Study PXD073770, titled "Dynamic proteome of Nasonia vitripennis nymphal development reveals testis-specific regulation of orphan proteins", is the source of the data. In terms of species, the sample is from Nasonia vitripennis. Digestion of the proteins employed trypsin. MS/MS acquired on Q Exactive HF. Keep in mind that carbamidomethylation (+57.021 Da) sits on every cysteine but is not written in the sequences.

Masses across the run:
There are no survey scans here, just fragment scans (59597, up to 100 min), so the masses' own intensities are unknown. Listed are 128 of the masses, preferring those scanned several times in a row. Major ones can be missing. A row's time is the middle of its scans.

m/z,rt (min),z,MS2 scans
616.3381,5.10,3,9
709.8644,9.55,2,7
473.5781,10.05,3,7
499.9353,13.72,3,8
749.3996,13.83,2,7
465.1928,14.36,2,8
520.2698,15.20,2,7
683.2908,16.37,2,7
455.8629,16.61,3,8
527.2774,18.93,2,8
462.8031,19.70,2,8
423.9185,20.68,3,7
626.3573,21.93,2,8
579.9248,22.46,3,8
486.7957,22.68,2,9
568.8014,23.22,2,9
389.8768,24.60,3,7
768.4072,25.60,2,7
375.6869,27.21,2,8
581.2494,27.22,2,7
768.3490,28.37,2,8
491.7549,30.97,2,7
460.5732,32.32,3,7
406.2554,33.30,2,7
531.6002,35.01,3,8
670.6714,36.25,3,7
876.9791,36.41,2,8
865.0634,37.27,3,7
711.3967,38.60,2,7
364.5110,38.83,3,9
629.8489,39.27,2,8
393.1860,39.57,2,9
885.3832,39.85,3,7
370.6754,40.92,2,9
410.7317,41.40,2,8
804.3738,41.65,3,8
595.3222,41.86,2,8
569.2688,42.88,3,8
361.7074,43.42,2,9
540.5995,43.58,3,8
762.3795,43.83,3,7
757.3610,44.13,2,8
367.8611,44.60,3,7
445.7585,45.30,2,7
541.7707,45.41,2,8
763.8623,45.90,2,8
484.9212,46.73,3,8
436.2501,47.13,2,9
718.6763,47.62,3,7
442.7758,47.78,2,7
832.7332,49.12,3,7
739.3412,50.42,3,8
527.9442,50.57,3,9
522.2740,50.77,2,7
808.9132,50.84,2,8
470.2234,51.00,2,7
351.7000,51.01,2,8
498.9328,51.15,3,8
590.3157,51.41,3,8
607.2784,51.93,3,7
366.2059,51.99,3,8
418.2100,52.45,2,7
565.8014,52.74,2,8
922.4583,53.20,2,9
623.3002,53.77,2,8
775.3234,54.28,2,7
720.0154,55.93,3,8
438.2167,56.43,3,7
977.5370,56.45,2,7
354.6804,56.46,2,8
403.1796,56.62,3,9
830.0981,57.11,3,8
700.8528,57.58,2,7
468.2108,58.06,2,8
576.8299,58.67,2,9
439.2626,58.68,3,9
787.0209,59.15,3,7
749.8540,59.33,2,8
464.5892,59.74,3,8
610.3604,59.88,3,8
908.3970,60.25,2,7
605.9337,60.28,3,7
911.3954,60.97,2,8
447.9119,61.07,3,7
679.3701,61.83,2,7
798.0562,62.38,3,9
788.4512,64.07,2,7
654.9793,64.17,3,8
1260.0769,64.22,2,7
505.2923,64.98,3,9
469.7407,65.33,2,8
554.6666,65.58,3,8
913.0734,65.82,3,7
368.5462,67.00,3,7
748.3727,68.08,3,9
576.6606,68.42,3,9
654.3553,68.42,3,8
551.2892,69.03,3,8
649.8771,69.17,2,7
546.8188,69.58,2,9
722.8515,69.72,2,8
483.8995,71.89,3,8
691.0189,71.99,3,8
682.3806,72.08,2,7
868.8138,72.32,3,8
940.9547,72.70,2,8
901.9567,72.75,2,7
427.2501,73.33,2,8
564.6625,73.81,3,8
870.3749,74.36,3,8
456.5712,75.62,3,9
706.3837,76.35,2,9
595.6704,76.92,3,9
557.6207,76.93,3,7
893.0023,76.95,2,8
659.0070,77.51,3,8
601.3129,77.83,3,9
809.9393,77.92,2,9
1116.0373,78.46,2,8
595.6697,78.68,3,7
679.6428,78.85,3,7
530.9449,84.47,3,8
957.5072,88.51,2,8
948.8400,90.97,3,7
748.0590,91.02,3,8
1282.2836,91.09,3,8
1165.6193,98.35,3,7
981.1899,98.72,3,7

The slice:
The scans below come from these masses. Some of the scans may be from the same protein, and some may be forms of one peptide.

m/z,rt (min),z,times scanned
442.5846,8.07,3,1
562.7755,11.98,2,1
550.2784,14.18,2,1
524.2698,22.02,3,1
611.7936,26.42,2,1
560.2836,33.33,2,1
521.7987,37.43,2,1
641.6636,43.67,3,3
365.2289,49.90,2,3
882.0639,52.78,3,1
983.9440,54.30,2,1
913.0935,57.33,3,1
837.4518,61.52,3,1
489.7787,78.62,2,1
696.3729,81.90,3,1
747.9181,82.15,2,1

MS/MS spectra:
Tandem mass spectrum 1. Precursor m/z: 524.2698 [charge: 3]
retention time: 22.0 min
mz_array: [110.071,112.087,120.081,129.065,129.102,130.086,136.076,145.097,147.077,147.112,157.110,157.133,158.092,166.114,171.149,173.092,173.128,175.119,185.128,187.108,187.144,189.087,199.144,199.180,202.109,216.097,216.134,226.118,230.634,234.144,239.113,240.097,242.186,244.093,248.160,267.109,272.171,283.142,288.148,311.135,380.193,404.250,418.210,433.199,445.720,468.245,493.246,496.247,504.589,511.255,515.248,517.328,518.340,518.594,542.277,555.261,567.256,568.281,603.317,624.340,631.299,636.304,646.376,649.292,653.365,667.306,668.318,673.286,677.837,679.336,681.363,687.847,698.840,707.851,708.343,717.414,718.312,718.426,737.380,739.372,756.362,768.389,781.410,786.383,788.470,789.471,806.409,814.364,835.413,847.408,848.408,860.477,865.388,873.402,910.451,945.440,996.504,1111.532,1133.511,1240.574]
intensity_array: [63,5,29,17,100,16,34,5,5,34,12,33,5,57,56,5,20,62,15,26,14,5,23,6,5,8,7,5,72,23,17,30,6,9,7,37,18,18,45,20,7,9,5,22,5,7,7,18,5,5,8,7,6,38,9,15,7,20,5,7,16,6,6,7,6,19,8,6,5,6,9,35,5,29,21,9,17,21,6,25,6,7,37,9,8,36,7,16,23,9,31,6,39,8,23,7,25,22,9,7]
Marked peaks:
175.119: y1 +R
166.114: y2(2+) +R
230.634: y3(2+) +E
288.148: y4(2+) +D
445.720: y7(2+) +SLD
707.851: y12(2+)
511.255: b4
568.281: b5 +G
681.363: b6 +I
768.389: b7 +S
996.504: b9 +LD
1111.532: b10 +D
1240.574: b11 +E
698.840: b12(2+) +R
158.092: y1-17
673.286: y5-17
786.383: y6-17
873.402: y7-17
493.246: b4-18
518.594: precursor-17(3+)
112.087: imm R-17
Top candidate: RPQEGISLDDERR
Conf.: 0.99
Alternative assignments: none close

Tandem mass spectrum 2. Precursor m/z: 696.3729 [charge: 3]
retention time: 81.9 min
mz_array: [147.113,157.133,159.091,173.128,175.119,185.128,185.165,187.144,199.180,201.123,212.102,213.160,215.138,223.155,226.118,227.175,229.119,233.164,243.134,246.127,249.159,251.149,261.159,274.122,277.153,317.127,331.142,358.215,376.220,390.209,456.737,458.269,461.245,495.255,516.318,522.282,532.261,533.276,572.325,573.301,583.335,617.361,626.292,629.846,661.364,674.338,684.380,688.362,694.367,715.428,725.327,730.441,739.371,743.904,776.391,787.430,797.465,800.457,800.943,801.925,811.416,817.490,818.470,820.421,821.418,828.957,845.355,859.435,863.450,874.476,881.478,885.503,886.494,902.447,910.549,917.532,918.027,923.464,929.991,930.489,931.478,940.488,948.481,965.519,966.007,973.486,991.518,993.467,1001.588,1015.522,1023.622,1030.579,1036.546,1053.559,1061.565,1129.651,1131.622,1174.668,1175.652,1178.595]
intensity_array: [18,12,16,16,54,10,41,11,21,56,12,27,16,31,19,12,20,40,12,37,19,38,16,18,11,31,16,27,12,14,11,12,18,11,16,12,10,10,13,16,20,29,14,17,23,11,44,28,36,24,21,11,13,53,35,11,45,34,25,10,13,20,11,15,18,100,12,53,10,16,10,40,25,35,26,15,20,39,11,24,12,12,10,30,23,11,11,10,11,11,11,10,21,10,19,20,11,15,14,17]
Marked peaks:
175.119: y1 +R
458.269: y4 +PSV
715.428: y6 +TR
358.215: y6(2+)
573.301: y10(2+)
629.846: y11(2+) +L
694.367: y12(2+) +E
743.904: y13(2+) +V
800.457: y14(2+) +L
828.957: y15(2+) +G
885.503: y16(2+) +L
965.519: y17(2+) +C
317.127: b3 +GVC
863.450: b16(2+)
331.142: internal CLG
Top candidate: GVCLGLVELAFPDTRPSVR isolated at M+1
Conf.: 0.99
Alternative assignments: none close

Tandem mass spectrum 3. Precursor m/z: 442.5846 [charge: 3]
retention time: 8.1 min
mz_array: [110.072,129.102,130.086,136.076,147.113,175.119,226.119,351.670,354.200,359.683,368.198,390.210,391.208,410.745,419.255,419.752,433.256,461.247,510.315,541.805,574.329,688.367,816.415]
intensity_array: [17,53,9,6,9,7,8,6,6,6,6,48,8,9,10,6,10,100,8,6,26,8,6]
Marked peaks:
175.119: y1 +R
390.210: y4 +GAS
461.247: y5 +A
574.329: y6 +L
688.367: y7 +N
510.315: b4
433.256: b7(2+) +QNL
368.198: b6-17(2+)
226.119: internal PQ
Top candidate: RKPQQNLAGASR
Conf.: 0.99
Alternative assignments: none close

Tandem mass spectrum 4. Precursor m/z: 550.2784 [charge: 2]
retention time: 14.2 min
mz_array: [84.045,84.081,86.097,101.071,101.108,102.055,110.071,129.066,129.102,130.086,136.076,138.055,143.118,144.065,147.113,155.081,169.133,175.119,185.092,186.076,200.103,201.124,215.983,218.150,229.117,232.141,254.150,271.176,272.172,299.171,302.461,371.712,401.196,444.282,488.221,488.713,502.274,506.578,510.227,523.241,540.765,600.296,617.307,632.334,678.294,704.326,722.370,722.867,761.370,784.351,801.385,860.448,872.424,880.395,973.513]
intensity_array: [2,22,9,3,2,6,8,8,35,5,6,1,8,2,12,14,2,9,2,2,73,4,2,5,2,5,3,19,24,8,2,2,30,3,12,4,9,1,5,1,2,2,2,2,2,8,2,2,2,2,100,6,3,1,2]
Marked peaks:
175.119: y1 +R
502.274: y4 +QQA
704.326: y6 +SD
801.385: y7 +P
401.196: y7(2+)
129.066: b2 +GA
200.103: b3 +A
299.171: b4 +V
784.351: y7-17
101.071: a2
271.176: a4
185.092: internal PS
84.045: imm Q-17
Top candidate: GAAVPSDQQAR
Conf.: 0.99
Alternative assignments: none close

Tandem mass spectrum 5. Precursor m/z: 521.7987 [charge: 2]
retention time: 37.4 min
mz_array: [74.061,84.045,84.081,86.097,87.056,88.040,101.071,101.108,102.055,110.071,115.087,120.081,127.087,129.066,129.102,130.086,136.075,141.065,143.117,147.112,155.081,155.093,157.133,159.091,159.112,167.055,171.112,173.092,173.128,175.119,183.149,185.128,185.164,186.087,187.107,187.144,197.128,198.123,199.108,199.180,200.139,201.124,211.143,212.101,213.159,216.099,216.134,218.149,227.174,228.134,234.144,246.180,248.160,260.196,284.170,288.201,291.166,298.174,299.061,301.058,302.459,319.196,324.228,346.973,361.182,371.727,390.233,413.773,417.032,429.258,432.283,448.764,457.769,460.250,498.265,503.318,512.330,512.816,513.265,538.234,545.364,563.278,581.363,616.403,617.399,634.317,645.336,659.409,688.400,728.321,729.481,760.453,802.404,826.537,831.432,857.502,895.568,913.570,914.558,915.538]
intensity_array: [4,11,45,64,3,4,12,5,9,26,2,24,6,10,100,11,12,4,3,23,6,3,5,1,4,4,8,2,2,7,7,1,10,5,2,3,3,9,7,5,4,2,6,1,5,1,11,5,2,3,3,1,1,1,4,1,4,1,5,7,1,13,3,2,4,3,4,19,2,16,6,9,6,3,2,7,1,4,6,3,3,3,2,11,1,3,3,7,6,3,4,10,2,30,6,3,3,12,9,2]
Marked peaks:
147.112: y1 +K
218.149: y2 +A
319.196: y3 +T
432.283: y4 +I
545.364: y5 +L
659.409: y6 +N
760.453: y7 +T
857.502: y8 +P
429.258: y8(2+)
457.769: y9(2+) +G
129.066: b2 +GA
186.087: b3 +G
129.102: y1-18
130.086: y1-17
200.139: y2-18
201.124: y2-17
371.727: y7-18(2+)
448.764: y9-18(2+)
101.071: a2
74.061: imm T
84.081: imm K-17
86.097: imm L/I
87.056: imm N
101.108: imm K
Top candidate: GAGPTNLITAK
Conf.: 0.99
Alternative assignments: none close

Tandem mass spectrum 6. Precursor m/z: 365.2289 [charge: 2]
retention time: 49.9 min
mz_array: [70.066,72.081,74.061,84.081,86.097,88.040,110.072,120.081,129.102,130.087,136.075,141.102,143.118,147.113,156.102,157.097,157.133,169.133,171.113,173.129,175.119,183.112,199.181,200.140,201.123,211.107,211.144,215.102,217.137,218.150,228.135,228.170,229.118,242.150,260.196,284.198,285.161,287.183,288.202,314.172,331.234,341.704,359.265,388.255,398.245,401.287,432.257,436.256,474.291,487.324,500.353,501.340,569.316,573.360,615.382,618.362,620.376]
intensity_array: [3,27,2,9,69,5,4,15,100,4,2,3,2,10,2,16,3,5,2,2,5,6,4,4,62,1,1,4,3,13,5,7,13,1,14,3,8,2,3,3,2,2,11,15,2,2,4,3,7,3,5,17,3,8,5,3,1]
Marked peaks:
147.113: y1 +K
218.150: y2 +A
331.234: y3 +I
388.255: y4 +G
501.340: y5 +I
229.118: b2 +DL
129.102: y1-18
130.087: y1-17
200.140: y2-18
211.107: b2-18
88.040: a1
201.123: a2
242.150: internal GIA
284.198: internal LIG
84.081: imm K-17
86.097: imm L/I
Top candidate: DLIGIAK
Conf.: 0.98
Alternative assignments: none close

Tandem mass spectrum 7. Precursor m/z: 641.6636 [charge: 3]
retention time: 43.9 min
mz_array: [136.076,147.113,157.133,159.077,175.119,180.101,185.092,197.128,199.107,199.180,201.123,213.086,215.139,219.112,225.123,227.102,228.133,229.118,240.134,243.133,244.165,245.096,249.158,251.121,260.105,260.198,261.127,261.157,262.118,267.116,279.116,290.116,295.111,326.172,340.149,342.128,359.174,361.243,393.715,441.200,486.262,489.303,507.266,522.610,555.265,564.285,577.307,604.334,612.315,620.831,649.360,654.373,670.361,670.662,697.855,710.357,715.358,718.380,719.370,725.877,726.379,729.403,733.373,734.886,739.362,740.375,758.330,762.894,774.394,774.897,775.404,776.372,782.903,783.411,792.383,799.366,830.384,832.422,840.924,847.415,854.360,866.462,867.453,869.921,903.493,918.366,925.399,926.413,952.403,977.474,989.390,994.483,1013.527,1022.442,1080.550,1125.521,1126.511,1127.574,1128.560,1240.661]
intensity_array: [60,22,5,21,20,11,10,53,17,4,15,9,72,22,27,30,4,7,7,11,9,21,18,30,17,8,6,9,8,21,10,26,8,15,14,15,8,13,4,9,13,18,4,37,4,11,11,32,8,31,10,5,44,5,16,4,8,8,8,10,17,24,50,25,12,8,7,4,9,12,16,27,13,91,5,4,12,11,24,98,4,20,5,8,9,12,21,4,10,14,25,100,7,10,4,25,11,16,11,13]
Marked peaks:
147.113: y1 +K
261.157: y2 +N
486.262: y4 +PQ
729.403: y6 +SR
866.462: y7 +H
1013.527: y8 +F
507.266: y8(2+)
1127.574: y9 +N
564.285: y9(2+)
1240.661: y10 +L
620.831: y10(2+)
670.361: y11(2+) +V
734.886: y12(2+) +E
783.411: y13(2+) +P
522.610: y13(3+)
840.924: y14(2+) +D
243.133: b2 +EI
719.370: b12(2+)
612.315: y10-17(2+)
725.877: y12-18(2+)
726.379: y12-17(2+)
774.394: y13-18(2+)
774.897: y13-17(2+)
832.422: y14-17(2+)
225.123: b2-18
340.149: b3-18
710.357: b12-18(2+)
215.139: a2
326.172: internal IDP
342.128: internal DPE
441.200: internal DPEV
775.404: y13-17(2+) 13C
Top candidate: EIDPEVLNFHSRPQNK
Conf.: 0.99
Alternative assignments: none close

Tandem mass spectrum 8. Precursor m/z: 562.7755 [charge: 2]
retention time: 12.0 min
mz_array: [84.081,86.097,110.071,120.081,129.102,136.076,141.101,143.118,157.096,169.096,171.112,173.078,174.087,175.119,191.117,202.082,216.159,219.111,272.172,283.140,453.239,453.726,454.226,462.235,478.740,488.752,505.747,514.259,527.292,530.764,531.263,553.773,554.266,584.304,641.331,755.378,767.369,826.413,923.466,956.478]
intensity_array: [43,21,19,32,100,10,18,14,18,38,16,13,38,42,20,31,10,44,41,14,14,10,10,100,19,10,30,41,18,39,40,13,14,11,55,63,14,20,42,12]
Marked peaks:
175.119: y1 +R
272.172: y2 +P
527.292: y5 +PGT
584.304: y6 +G
641.331: y7 +G
755.378: y8 +N
826.413: y9 +A
923.466: y10 +P
462.235: y10(2+)
505.747: y11(2+) +S
202.082: b2 +NS
453.239: y10-18(2+)
453.726: y10-17(2+)
174.087: a2
553.773: precursor-18(2+)
554.266: precursor-17(2+)
141.101: internal PA-28
169.096: internal PA
283.140: internal PAN
454.226: y10-17(2+) 13C
Top candidate: NSPANGGPGTPR
Conf.: 0.99
Alternative assignments: none close

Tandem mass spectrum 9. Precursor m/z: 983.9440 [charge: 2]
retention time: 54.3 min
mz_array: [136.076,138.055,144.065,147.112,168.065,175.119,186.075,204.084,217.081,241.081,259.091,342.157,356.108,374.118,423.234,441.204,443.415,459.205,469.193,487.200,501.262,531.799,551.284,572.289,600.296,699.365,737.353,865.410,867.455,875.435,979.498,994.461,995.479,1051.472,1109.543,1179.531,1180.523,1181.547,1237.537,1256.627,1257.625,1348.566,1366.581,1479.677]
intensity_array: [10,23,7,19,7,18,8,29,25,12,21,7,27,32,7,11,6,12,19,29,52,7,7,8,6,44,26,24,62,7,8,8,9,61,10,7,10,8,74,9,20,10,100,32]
Marked peaks:
175.119: y1 +R
423.234: y3 +TF
551.284: y4 +Q
737.353: y6 +GE
865.410: y7 +Q
994.461: y8 +E
1051.472: y9 +G
1180.523: y10 +E
1237.537: y11 +G
1366.581: y12 +E
1479.677: y13 +I
259.091: b2 +EE
374.118: b3 +D
487.200: b4 +L
600.296: b5 +I
1348.566: y12-18
241.081: b2-18
356.108: b3-18
469.193: b4-18
459.205: a4
572.289: a5
Top candidate: EEDLIEGEGEQGEQTFR isolated at M+1
Conf.: 0.99
Alternative assignments: none close

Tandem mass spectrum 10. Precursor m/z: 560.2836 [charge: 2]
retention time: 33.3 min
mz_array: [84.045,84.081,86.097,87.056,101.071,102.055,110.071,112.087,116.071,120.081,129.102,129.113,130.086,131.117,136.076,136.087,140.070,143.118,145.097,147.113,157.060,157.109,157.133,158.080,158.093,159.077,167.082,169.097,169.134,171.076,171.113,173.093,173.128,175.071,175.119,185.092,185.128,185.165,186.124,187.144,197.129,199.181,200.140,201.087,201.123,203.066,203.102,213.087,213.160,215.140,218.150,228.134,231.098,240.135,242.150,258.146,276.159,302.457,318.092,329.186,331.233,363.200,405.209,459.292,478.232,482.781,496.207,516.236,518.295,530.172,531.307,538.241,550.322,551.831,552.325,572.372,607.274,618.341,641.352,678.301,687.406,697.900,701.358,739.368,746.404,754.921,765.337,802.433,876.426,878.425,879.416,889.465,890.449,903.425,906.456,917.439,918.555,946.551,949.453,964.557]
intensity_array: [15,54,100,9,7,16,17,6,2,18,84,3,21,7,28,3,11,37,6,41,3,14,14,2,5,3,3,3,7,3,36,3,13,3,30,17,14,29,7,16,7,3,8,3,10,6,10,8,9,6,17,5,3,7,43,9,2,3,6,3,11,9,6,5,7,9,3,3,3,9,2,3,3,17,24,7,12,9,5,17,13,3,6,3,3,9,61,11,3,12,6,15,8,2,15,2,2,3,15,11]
Marked peaks:
175.119: y1 +R
363.200: y3 +TS
478.232: y4 +D
607.274: y5 +E
678.301: y6 +A
765.337: y7 +S
878.425: y8 +L
949.453: y9 +A
171.113: b2 +GI
242.150: b3 +A
157.109: y1-18
158.093: y1-17
739.368: b8-18
143.118: a2
84.045: imm E-18
86.097: imm L/I
102.055: imm E
112.087: imm R-17
129.113: imm R
Top candidate: GIALSAEDTSR
Conf.: 0.98
Alternative assignments: none close
Probable co-eluting peptide: ETSDDLQLAK, charge 2, m/z 560.28; its peaks: y1 147.113, y2 218.150, b2 231.098, y3 331.233, y4 459.292, y5 572.372, y6 687.406, y7 802.433, y8 889.465

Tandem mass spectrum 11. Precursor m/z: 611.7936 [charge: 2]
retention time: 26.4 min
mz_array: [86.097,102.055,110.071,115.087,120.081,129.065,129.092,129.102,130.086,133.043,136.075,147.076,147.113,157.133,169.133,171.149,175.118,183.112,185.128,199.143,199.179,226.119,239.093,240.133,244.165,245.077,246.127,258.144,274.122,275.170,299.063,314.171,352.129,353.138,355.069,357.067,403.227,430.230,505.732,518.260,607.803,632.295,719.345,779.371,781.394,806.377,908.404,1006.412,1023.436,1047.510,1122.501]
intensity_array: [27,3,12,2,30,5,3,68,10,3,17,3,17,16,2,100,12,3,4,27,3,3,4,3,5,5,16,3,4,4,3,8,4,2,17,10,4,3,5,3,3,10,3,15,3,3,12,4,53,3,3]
Marked peaks:
147.113: y1 +K
275.170: y2 +Q
403.227: y3 +Q
518.260: y4 +D
632.295: y5 +N
779.371: y6 +F
908.404: y7 +E
1023.436: y8 +D
1122.501: y9 +V
199.143: b2 +VV
314.171: b3 +D
129.102: y1-18
130.086: y1-17
258.144: y2-17
1006.412: y8-17
171.149: a2
245.077: internal DE
102.055: imm E
120.081: imm F
Top candidate: VVDEFNDQQK isolated at M+1
Conf.: 0.99
Alternative assignments: none close

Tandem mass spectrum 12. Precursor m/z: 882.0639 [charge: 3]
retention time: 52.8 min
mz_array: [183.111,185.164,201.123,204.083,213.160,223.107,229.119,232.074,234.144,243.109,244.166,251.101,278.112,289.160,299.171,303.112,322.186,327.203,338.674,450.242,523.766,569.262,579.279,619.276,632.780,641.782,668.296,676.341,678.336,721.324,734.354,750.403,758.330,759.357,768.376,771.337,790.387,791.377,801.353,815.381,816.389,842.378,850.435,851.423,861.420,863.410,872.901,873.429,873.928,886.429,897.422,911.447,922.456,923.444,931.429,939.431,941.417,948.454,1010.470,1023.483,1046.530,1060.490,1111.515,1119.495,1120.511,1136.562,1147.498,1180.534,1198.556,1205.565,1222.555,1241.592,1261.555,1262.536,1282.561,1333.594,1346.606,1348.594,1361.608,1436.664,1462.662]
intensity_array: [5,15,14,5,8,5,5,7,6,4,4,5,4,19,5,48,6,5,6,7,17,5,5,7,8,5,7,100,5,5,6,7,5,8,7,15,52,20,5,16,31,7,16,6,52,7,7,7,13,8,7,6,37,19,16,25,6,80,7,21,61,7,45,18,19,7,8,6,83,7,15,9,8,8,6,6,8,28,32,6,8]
Marked peaks:
322.186: y2 +FR
450.242: y3 +Q
579.279: y4 +E
676.341: y5 +P
338.674: y5(2+)
790.387: y6 +N
861.420: y7 +A
1111.515: y9 +YS
1198.556: y10 +S
1361.608: y11 +Y
229.119: b2 +EV
948.454: b8
1119.495: b10 +GN
1282.561: b11 +Y
641.782: b11(2+)
1180.534: y10-18
569.262: b5-17
931.429: b8-17
632.780: b11-18(2+)
758.330: b13-17(2+)
201.123: a2
223.107: internal YS-28
243.109: internal AGN
251.101: internal YS
278.112: internal NY
Top candidate: EVKNDQYAGNYYSYSANPEQFR isolated at M+1
Conf.: 0.99
Alternative assignments: none close

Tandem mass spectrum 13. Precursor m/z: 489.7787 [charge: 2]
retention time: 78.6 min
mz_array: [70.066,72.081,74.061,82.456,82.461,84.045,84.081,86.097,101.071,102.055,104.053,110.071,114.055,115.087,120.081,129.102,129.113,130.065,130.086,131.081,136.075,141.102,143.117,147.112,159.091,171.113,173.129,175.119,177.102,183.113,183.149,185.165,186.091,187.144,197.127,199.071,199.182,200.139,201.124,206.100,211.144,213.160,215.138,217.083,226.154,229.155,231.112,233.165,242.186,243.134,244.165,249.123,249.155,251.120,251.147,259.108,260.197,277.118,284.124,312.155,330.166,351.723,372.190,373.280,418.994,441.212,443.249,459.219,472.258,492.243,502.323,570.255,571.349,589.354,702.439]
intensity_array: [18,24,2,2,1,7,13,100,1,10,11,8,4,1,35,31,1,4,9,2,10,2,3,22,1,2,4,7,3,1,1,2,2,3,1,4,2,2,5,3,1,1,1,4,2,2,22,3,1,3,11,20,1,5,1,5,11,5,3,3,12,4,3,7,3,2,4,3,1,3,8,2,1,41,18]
Marked peaks:
147.112: y1 +K
260.197: y2 +L
373.280: y3 +L
502.323: y4 +E
589.354: y5 +S
702.439: y6 +L
351.723: y6(2+)
277.118: b2 +EF
129.102: y1-18
130.086: y1-17
242.186: y2-18
571.349: y5-18
259.108: b2-18
372.190: b3-18
459.219: b4-18
102.055: a1
249.123: a2
173.129: internal LS-28
183.113: internal LS-18
199.071: internal SE-18
201.124: internal LS
215.138: internal EL-28
217.083: internal SE
243.134: internal EL
312.155: internal LSE-18
330.166: internal LSE
443.249: internal LSEL
84.045: imm E-18
84.081: imm K-17
86.097: imm L/I
120.081: imm F
Top candidate: EFLSELLK
Conf.: 0.99
Alternative assignments: none close

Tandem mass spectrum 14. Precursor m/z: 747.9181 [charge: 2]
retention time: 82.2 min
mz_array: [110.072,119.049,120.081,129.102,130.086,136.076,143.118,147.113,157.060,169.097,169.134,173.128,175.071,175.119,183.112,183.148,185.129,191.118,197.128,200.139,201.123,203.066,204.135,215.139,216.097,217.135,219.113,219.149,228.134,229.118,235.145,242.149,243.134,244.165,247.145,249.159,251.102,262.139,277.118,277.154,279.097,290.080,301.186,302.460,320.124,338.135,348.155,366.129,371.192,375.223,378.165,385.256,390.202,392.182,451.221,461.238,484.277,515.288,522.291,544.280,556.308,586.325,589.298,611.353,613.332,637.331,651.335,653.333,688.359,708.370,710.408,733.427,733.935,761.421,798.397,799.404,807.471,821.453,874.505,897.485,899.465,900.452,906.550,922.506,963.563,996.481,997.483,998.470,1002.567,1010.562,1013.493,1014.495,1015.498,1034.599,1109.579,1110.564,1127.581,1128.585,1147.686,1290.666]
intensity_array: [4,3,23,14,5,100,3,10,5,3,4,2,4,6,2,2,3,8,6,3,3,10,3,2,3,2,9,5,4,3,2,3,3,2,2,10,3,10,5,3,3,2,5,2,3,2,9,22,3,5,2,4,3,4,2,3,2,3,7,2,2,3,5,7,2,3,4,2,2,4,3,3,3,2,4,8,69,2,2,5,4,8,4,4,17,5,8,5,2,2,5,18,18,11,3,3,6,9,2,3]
Marked peaks:
175.119: y1 +R
385.256: y3 +PL
611.353: y5 +PE
807.471: y7 +PV
963.563: y9 +GV
1034.599: y10 +A
1147.686: y11 +L
219.113: b2 +AF
348.155: b3 +E
461.238: b4 +L
589.298: b6 +AG
688.359: b7 +V
191.118: a2
228.134: internal AGV
242.149: internal LAG
371.192: internal ELAG
390.202: internal FEL
120.081: imm F
Top candidate: AFELAGVPVPEPLR
Conf.: 0.99
Alternative assignments: none close
Probable co-eluting peptide: KIEEPIPSSQLVTLAIDYAR, charge 3, m/z 748.42; its peaks: y5 637.331, y6 708.370, b6 710.408, y7 821.453, b10 1109.579

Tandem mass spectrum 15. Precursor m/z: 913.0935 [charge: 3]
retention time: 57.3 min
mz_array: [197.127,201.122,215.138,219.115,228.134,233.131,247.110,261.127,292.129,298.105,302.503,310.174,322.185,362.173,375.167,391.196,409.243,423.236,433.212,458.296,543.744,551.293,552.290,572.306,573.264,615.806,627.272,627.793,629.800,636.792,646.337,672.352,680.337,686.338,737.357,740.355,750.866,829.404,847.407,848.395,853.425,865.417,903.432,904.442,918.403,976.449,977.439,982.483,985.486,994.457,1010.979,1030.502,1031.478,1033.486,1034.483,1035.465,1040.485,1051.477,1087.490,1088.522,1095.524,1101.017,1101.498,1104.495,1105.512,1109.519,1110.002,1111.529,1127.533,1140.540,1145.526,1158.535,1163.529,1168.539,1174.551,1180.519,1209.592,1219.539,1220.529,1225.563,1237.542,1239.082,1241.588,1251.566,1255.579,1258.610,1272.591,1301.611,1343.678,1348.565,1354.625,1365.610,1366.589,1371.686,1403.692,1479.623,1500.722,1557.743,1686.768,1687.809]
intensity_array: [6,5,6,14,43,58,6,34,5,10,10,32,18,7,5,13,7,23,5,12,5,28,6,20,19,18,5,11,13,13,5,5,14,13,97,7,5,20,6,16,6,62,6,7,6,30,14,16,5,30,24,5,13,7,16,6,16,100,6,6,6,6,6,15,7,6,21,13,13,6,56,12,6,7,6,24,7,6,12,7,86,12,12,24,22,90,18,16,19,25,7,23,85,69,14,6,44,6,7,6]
Marked peaks:
322.185: y2 +FR
423.236: y3 +T
551.293: y4 +Q
680.337: y5 +E
737.357: y6 +G
865.417: y7 +Q
433.212: y7(2+)
994.457: y8 +E
1051.477: y9 +G
1180.519: y10 +E
1237.542: y11 +G
1366.589: y12 +E
1110.002: y19(2+)
1255.579: y21(2+) +YQ
228.134: b2 +LN
391.196: b3 +Y
1030.502: b8
1145.526: b9 +D
573.264: b9(2+)
1258.610: b10 +L
629.800: b10(2+)
1371.686: b11 +I
686.338: b11(2+)
1500.722: b12 +E
750.866: b12(2+)
1557.743: b13 +G
1686.768: b14 +E
847.407: y7-18
848.395: y7-17
976.449: y8-18
977.439: y8-17
1033.486: y9-18
1219.539: y11-18
1220.529: y11-17
1348.565: y12-18
1101.017: y19-18(2+)
1101.498: y19-17(2+)
1127.533: b9-18
1241.588: b10-17
292.129: internal YQ
627.272: internal PREED
740.355: internal PREEDL
Top candidate: LNYQPREEDLIEGEGEQGEQTFR
Conf.: 0.99
Alternative assignments: none close
Probable co-eluting peptide: M[Oxidation]LTASTHLGTENVNFQM[Oxidation]EQYVYK, charge 3, m/z 912.76; its peaks: b2 261.127, y2 310.174, b3 362.173, y3 409.243, y4 572.306, y6 829.404, y8 1104.495, y9 1251.566, b12 1272.591, y10 1365.610

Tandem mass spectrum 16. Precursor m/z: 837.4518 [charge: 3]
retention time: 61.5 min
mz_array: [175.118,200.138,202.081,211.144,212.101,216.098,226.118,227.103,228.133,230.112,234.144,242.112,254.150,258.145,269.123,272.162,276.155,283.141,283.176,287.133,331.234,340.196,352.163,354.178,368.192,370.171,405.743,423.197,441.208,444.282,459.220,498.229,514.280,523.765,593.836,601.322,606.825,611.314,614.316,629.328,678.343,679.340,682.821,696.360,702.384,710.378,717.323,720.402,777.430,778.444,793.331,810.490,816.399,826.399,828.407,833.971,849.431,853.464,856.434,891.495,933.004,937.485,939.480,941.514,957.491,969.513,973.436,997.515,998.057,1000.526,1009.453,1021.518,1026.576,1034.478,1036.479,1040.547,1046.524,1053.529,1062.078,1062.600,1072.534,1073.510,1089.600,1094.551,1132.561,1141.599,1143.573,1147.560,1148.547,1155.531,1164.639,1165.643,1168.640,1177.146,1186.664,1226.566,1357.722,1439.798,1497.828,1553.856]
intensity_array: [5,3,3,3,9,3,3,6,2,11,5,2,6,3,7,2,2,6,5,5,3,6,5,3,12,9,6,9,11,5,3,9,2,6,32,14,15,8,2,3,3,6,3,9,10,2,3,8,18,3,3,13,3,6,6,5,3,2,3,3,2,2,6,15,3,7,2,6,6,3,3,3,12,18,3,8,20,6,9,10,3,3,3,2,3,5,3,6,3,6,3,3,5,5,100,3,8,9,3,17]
Marked peaks:
331.234: y3 +LAK
1089.600: y10
1186.664: y11 +P
593.836: y11(2+)
1439.798: y14 +PGV
720.402: y14(2+)
1553.856: y16 +GG
777.430: y16(2+)
833.971: y17(2+) +I
941.514: y19(2+) +TN
998.057: y20(2+) +I
1026.576: y21(2+) +G
1062.078: y22(2+) +A
230.112: b3 +SAA
287.133: b4 +G
459.220: b6 +TA
629.328: b8 +GI
957.491: b11 +TNI
969.513: b22(2+)
200.138: y2-18
1168.640: y11-18
933.004: y19-17(2+)
212.101: b3-18
269.123: b4-18
370.171: b5-18
441.208: b6-18
498.229: b7-18
611.314: b8-18
826.399: b10-18
939.480: b11-18
1053.529: b13-18
216.098: internal TN
228.133: internal NI
254.150: internal PGV
258.145: internal EK
272.162: internal GIT
614.316: internal PSATEK
Top candidate: SAAGTAGITNIGGPGVPSATEKLELAK
Conf.: 0.99
Alternative assignments: none close

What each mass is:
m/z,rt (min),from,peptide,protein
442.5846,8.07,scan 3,RKPQQNLAGASR,Ubiquitin-protein ligase E3C (A0A7M7G8E7)
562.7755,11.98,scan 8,NSPANGGPGTPR,LisH domain-containing protein (A0A7M7PV72)
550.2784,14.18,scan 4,GAAVPSDQQAR,LisH domain-containing protein (A0A7M7PV72)
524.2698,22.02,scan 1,RPQEGISLDDERR,Spaetzle domain-containing protein (A0A7M7IKM1)
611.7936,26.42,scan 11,VVDEFNDQQK isolated at M+1,Ubiquitin-protein ligase E3C (A0A7M7G8E7)
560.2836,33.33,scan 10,GIALSAEDTSR,Ubiquitin-protein ligase E3C (A0A7M7G8E7)
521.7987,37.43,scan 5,GAGPTNLITAK,Probable ATP-dependent RNA helicase DDX46 (A0A7M7TE35)
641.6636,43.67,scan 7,EIDPEVLNFHSRPQNK,Spaetzle domain-containing protein (A0A7M7IKM1)
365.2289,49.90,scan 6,DLIGIAK,Probable ATP-dependent RNA helicase DDX46 (A0A7M7TE35)
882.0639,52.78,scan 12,EVKNDQYAGNYYSYSANPEQFR isolated at M+1,Spaetzle domain-containing protein (A0A7M7IKM1)
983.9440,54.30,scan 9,EEDLIEGEGEQGEQTFR isolated at M+1,Probable ATP-dependent RNA helicase DDX46 (A0A7M7TE35)
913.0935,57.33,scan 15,LNYQPREEDLIEGEGEQGEQTFR,Probable ATP-dependent RNA helicase DDX46 (A0A7M7TE35)
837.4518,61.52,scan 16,SAAGTAGITNIGGPGVPSATEKLELAK,Probable ATP-dependent RNA helicase DDX46 (A0A7M7TE35)
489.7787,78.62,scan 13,EFLSELLK,Ubiquitin-protein ligase E3C (A0A7M7G8E7)
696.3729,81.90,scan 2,GVCLGLVELAFPDTRPSVR isolated at M+1,Ubiquitin-protein ligase E3C (A0A7M7G8E7)
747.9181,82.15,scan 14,AFELAGVPVPEPLR,Probable ATP-dependent RNA helicase DDX46 (A0A7M7TE35)

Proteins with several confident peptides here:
- Scans 1, 7 and 12: 3 peptides of Spaetzle domain-containing protein (107980532, A0A7M7IKM1). These scans cover residues 63-84, 127-142 and 163-175 of its 258 residues.
- Scans 2, 3, 10, 11 and 13: 5 peptides of Ubiquitin-protein ligase E3C (100124113, A0A7M7G8E7). These scans cover residues 10-21, 469-479, 542-560, 761-768 and 984-993 of its 1067 residues.
- Scans 4 and 8: 2 peptides of LisH domain-containing protein (A0A7M7PV72). These scans cover residues 7-17 and 387-398 of its 453 residues.
- Scans 5, 6, 9, 14, 15 and 16: 6 peptides of Probable ATP-dependent RNA helicase DDX46 (A0A7M7TE35). These scans cover residues 413-419, 739-752, 835-861, 891-901 and 915-937 of its 1039 residues.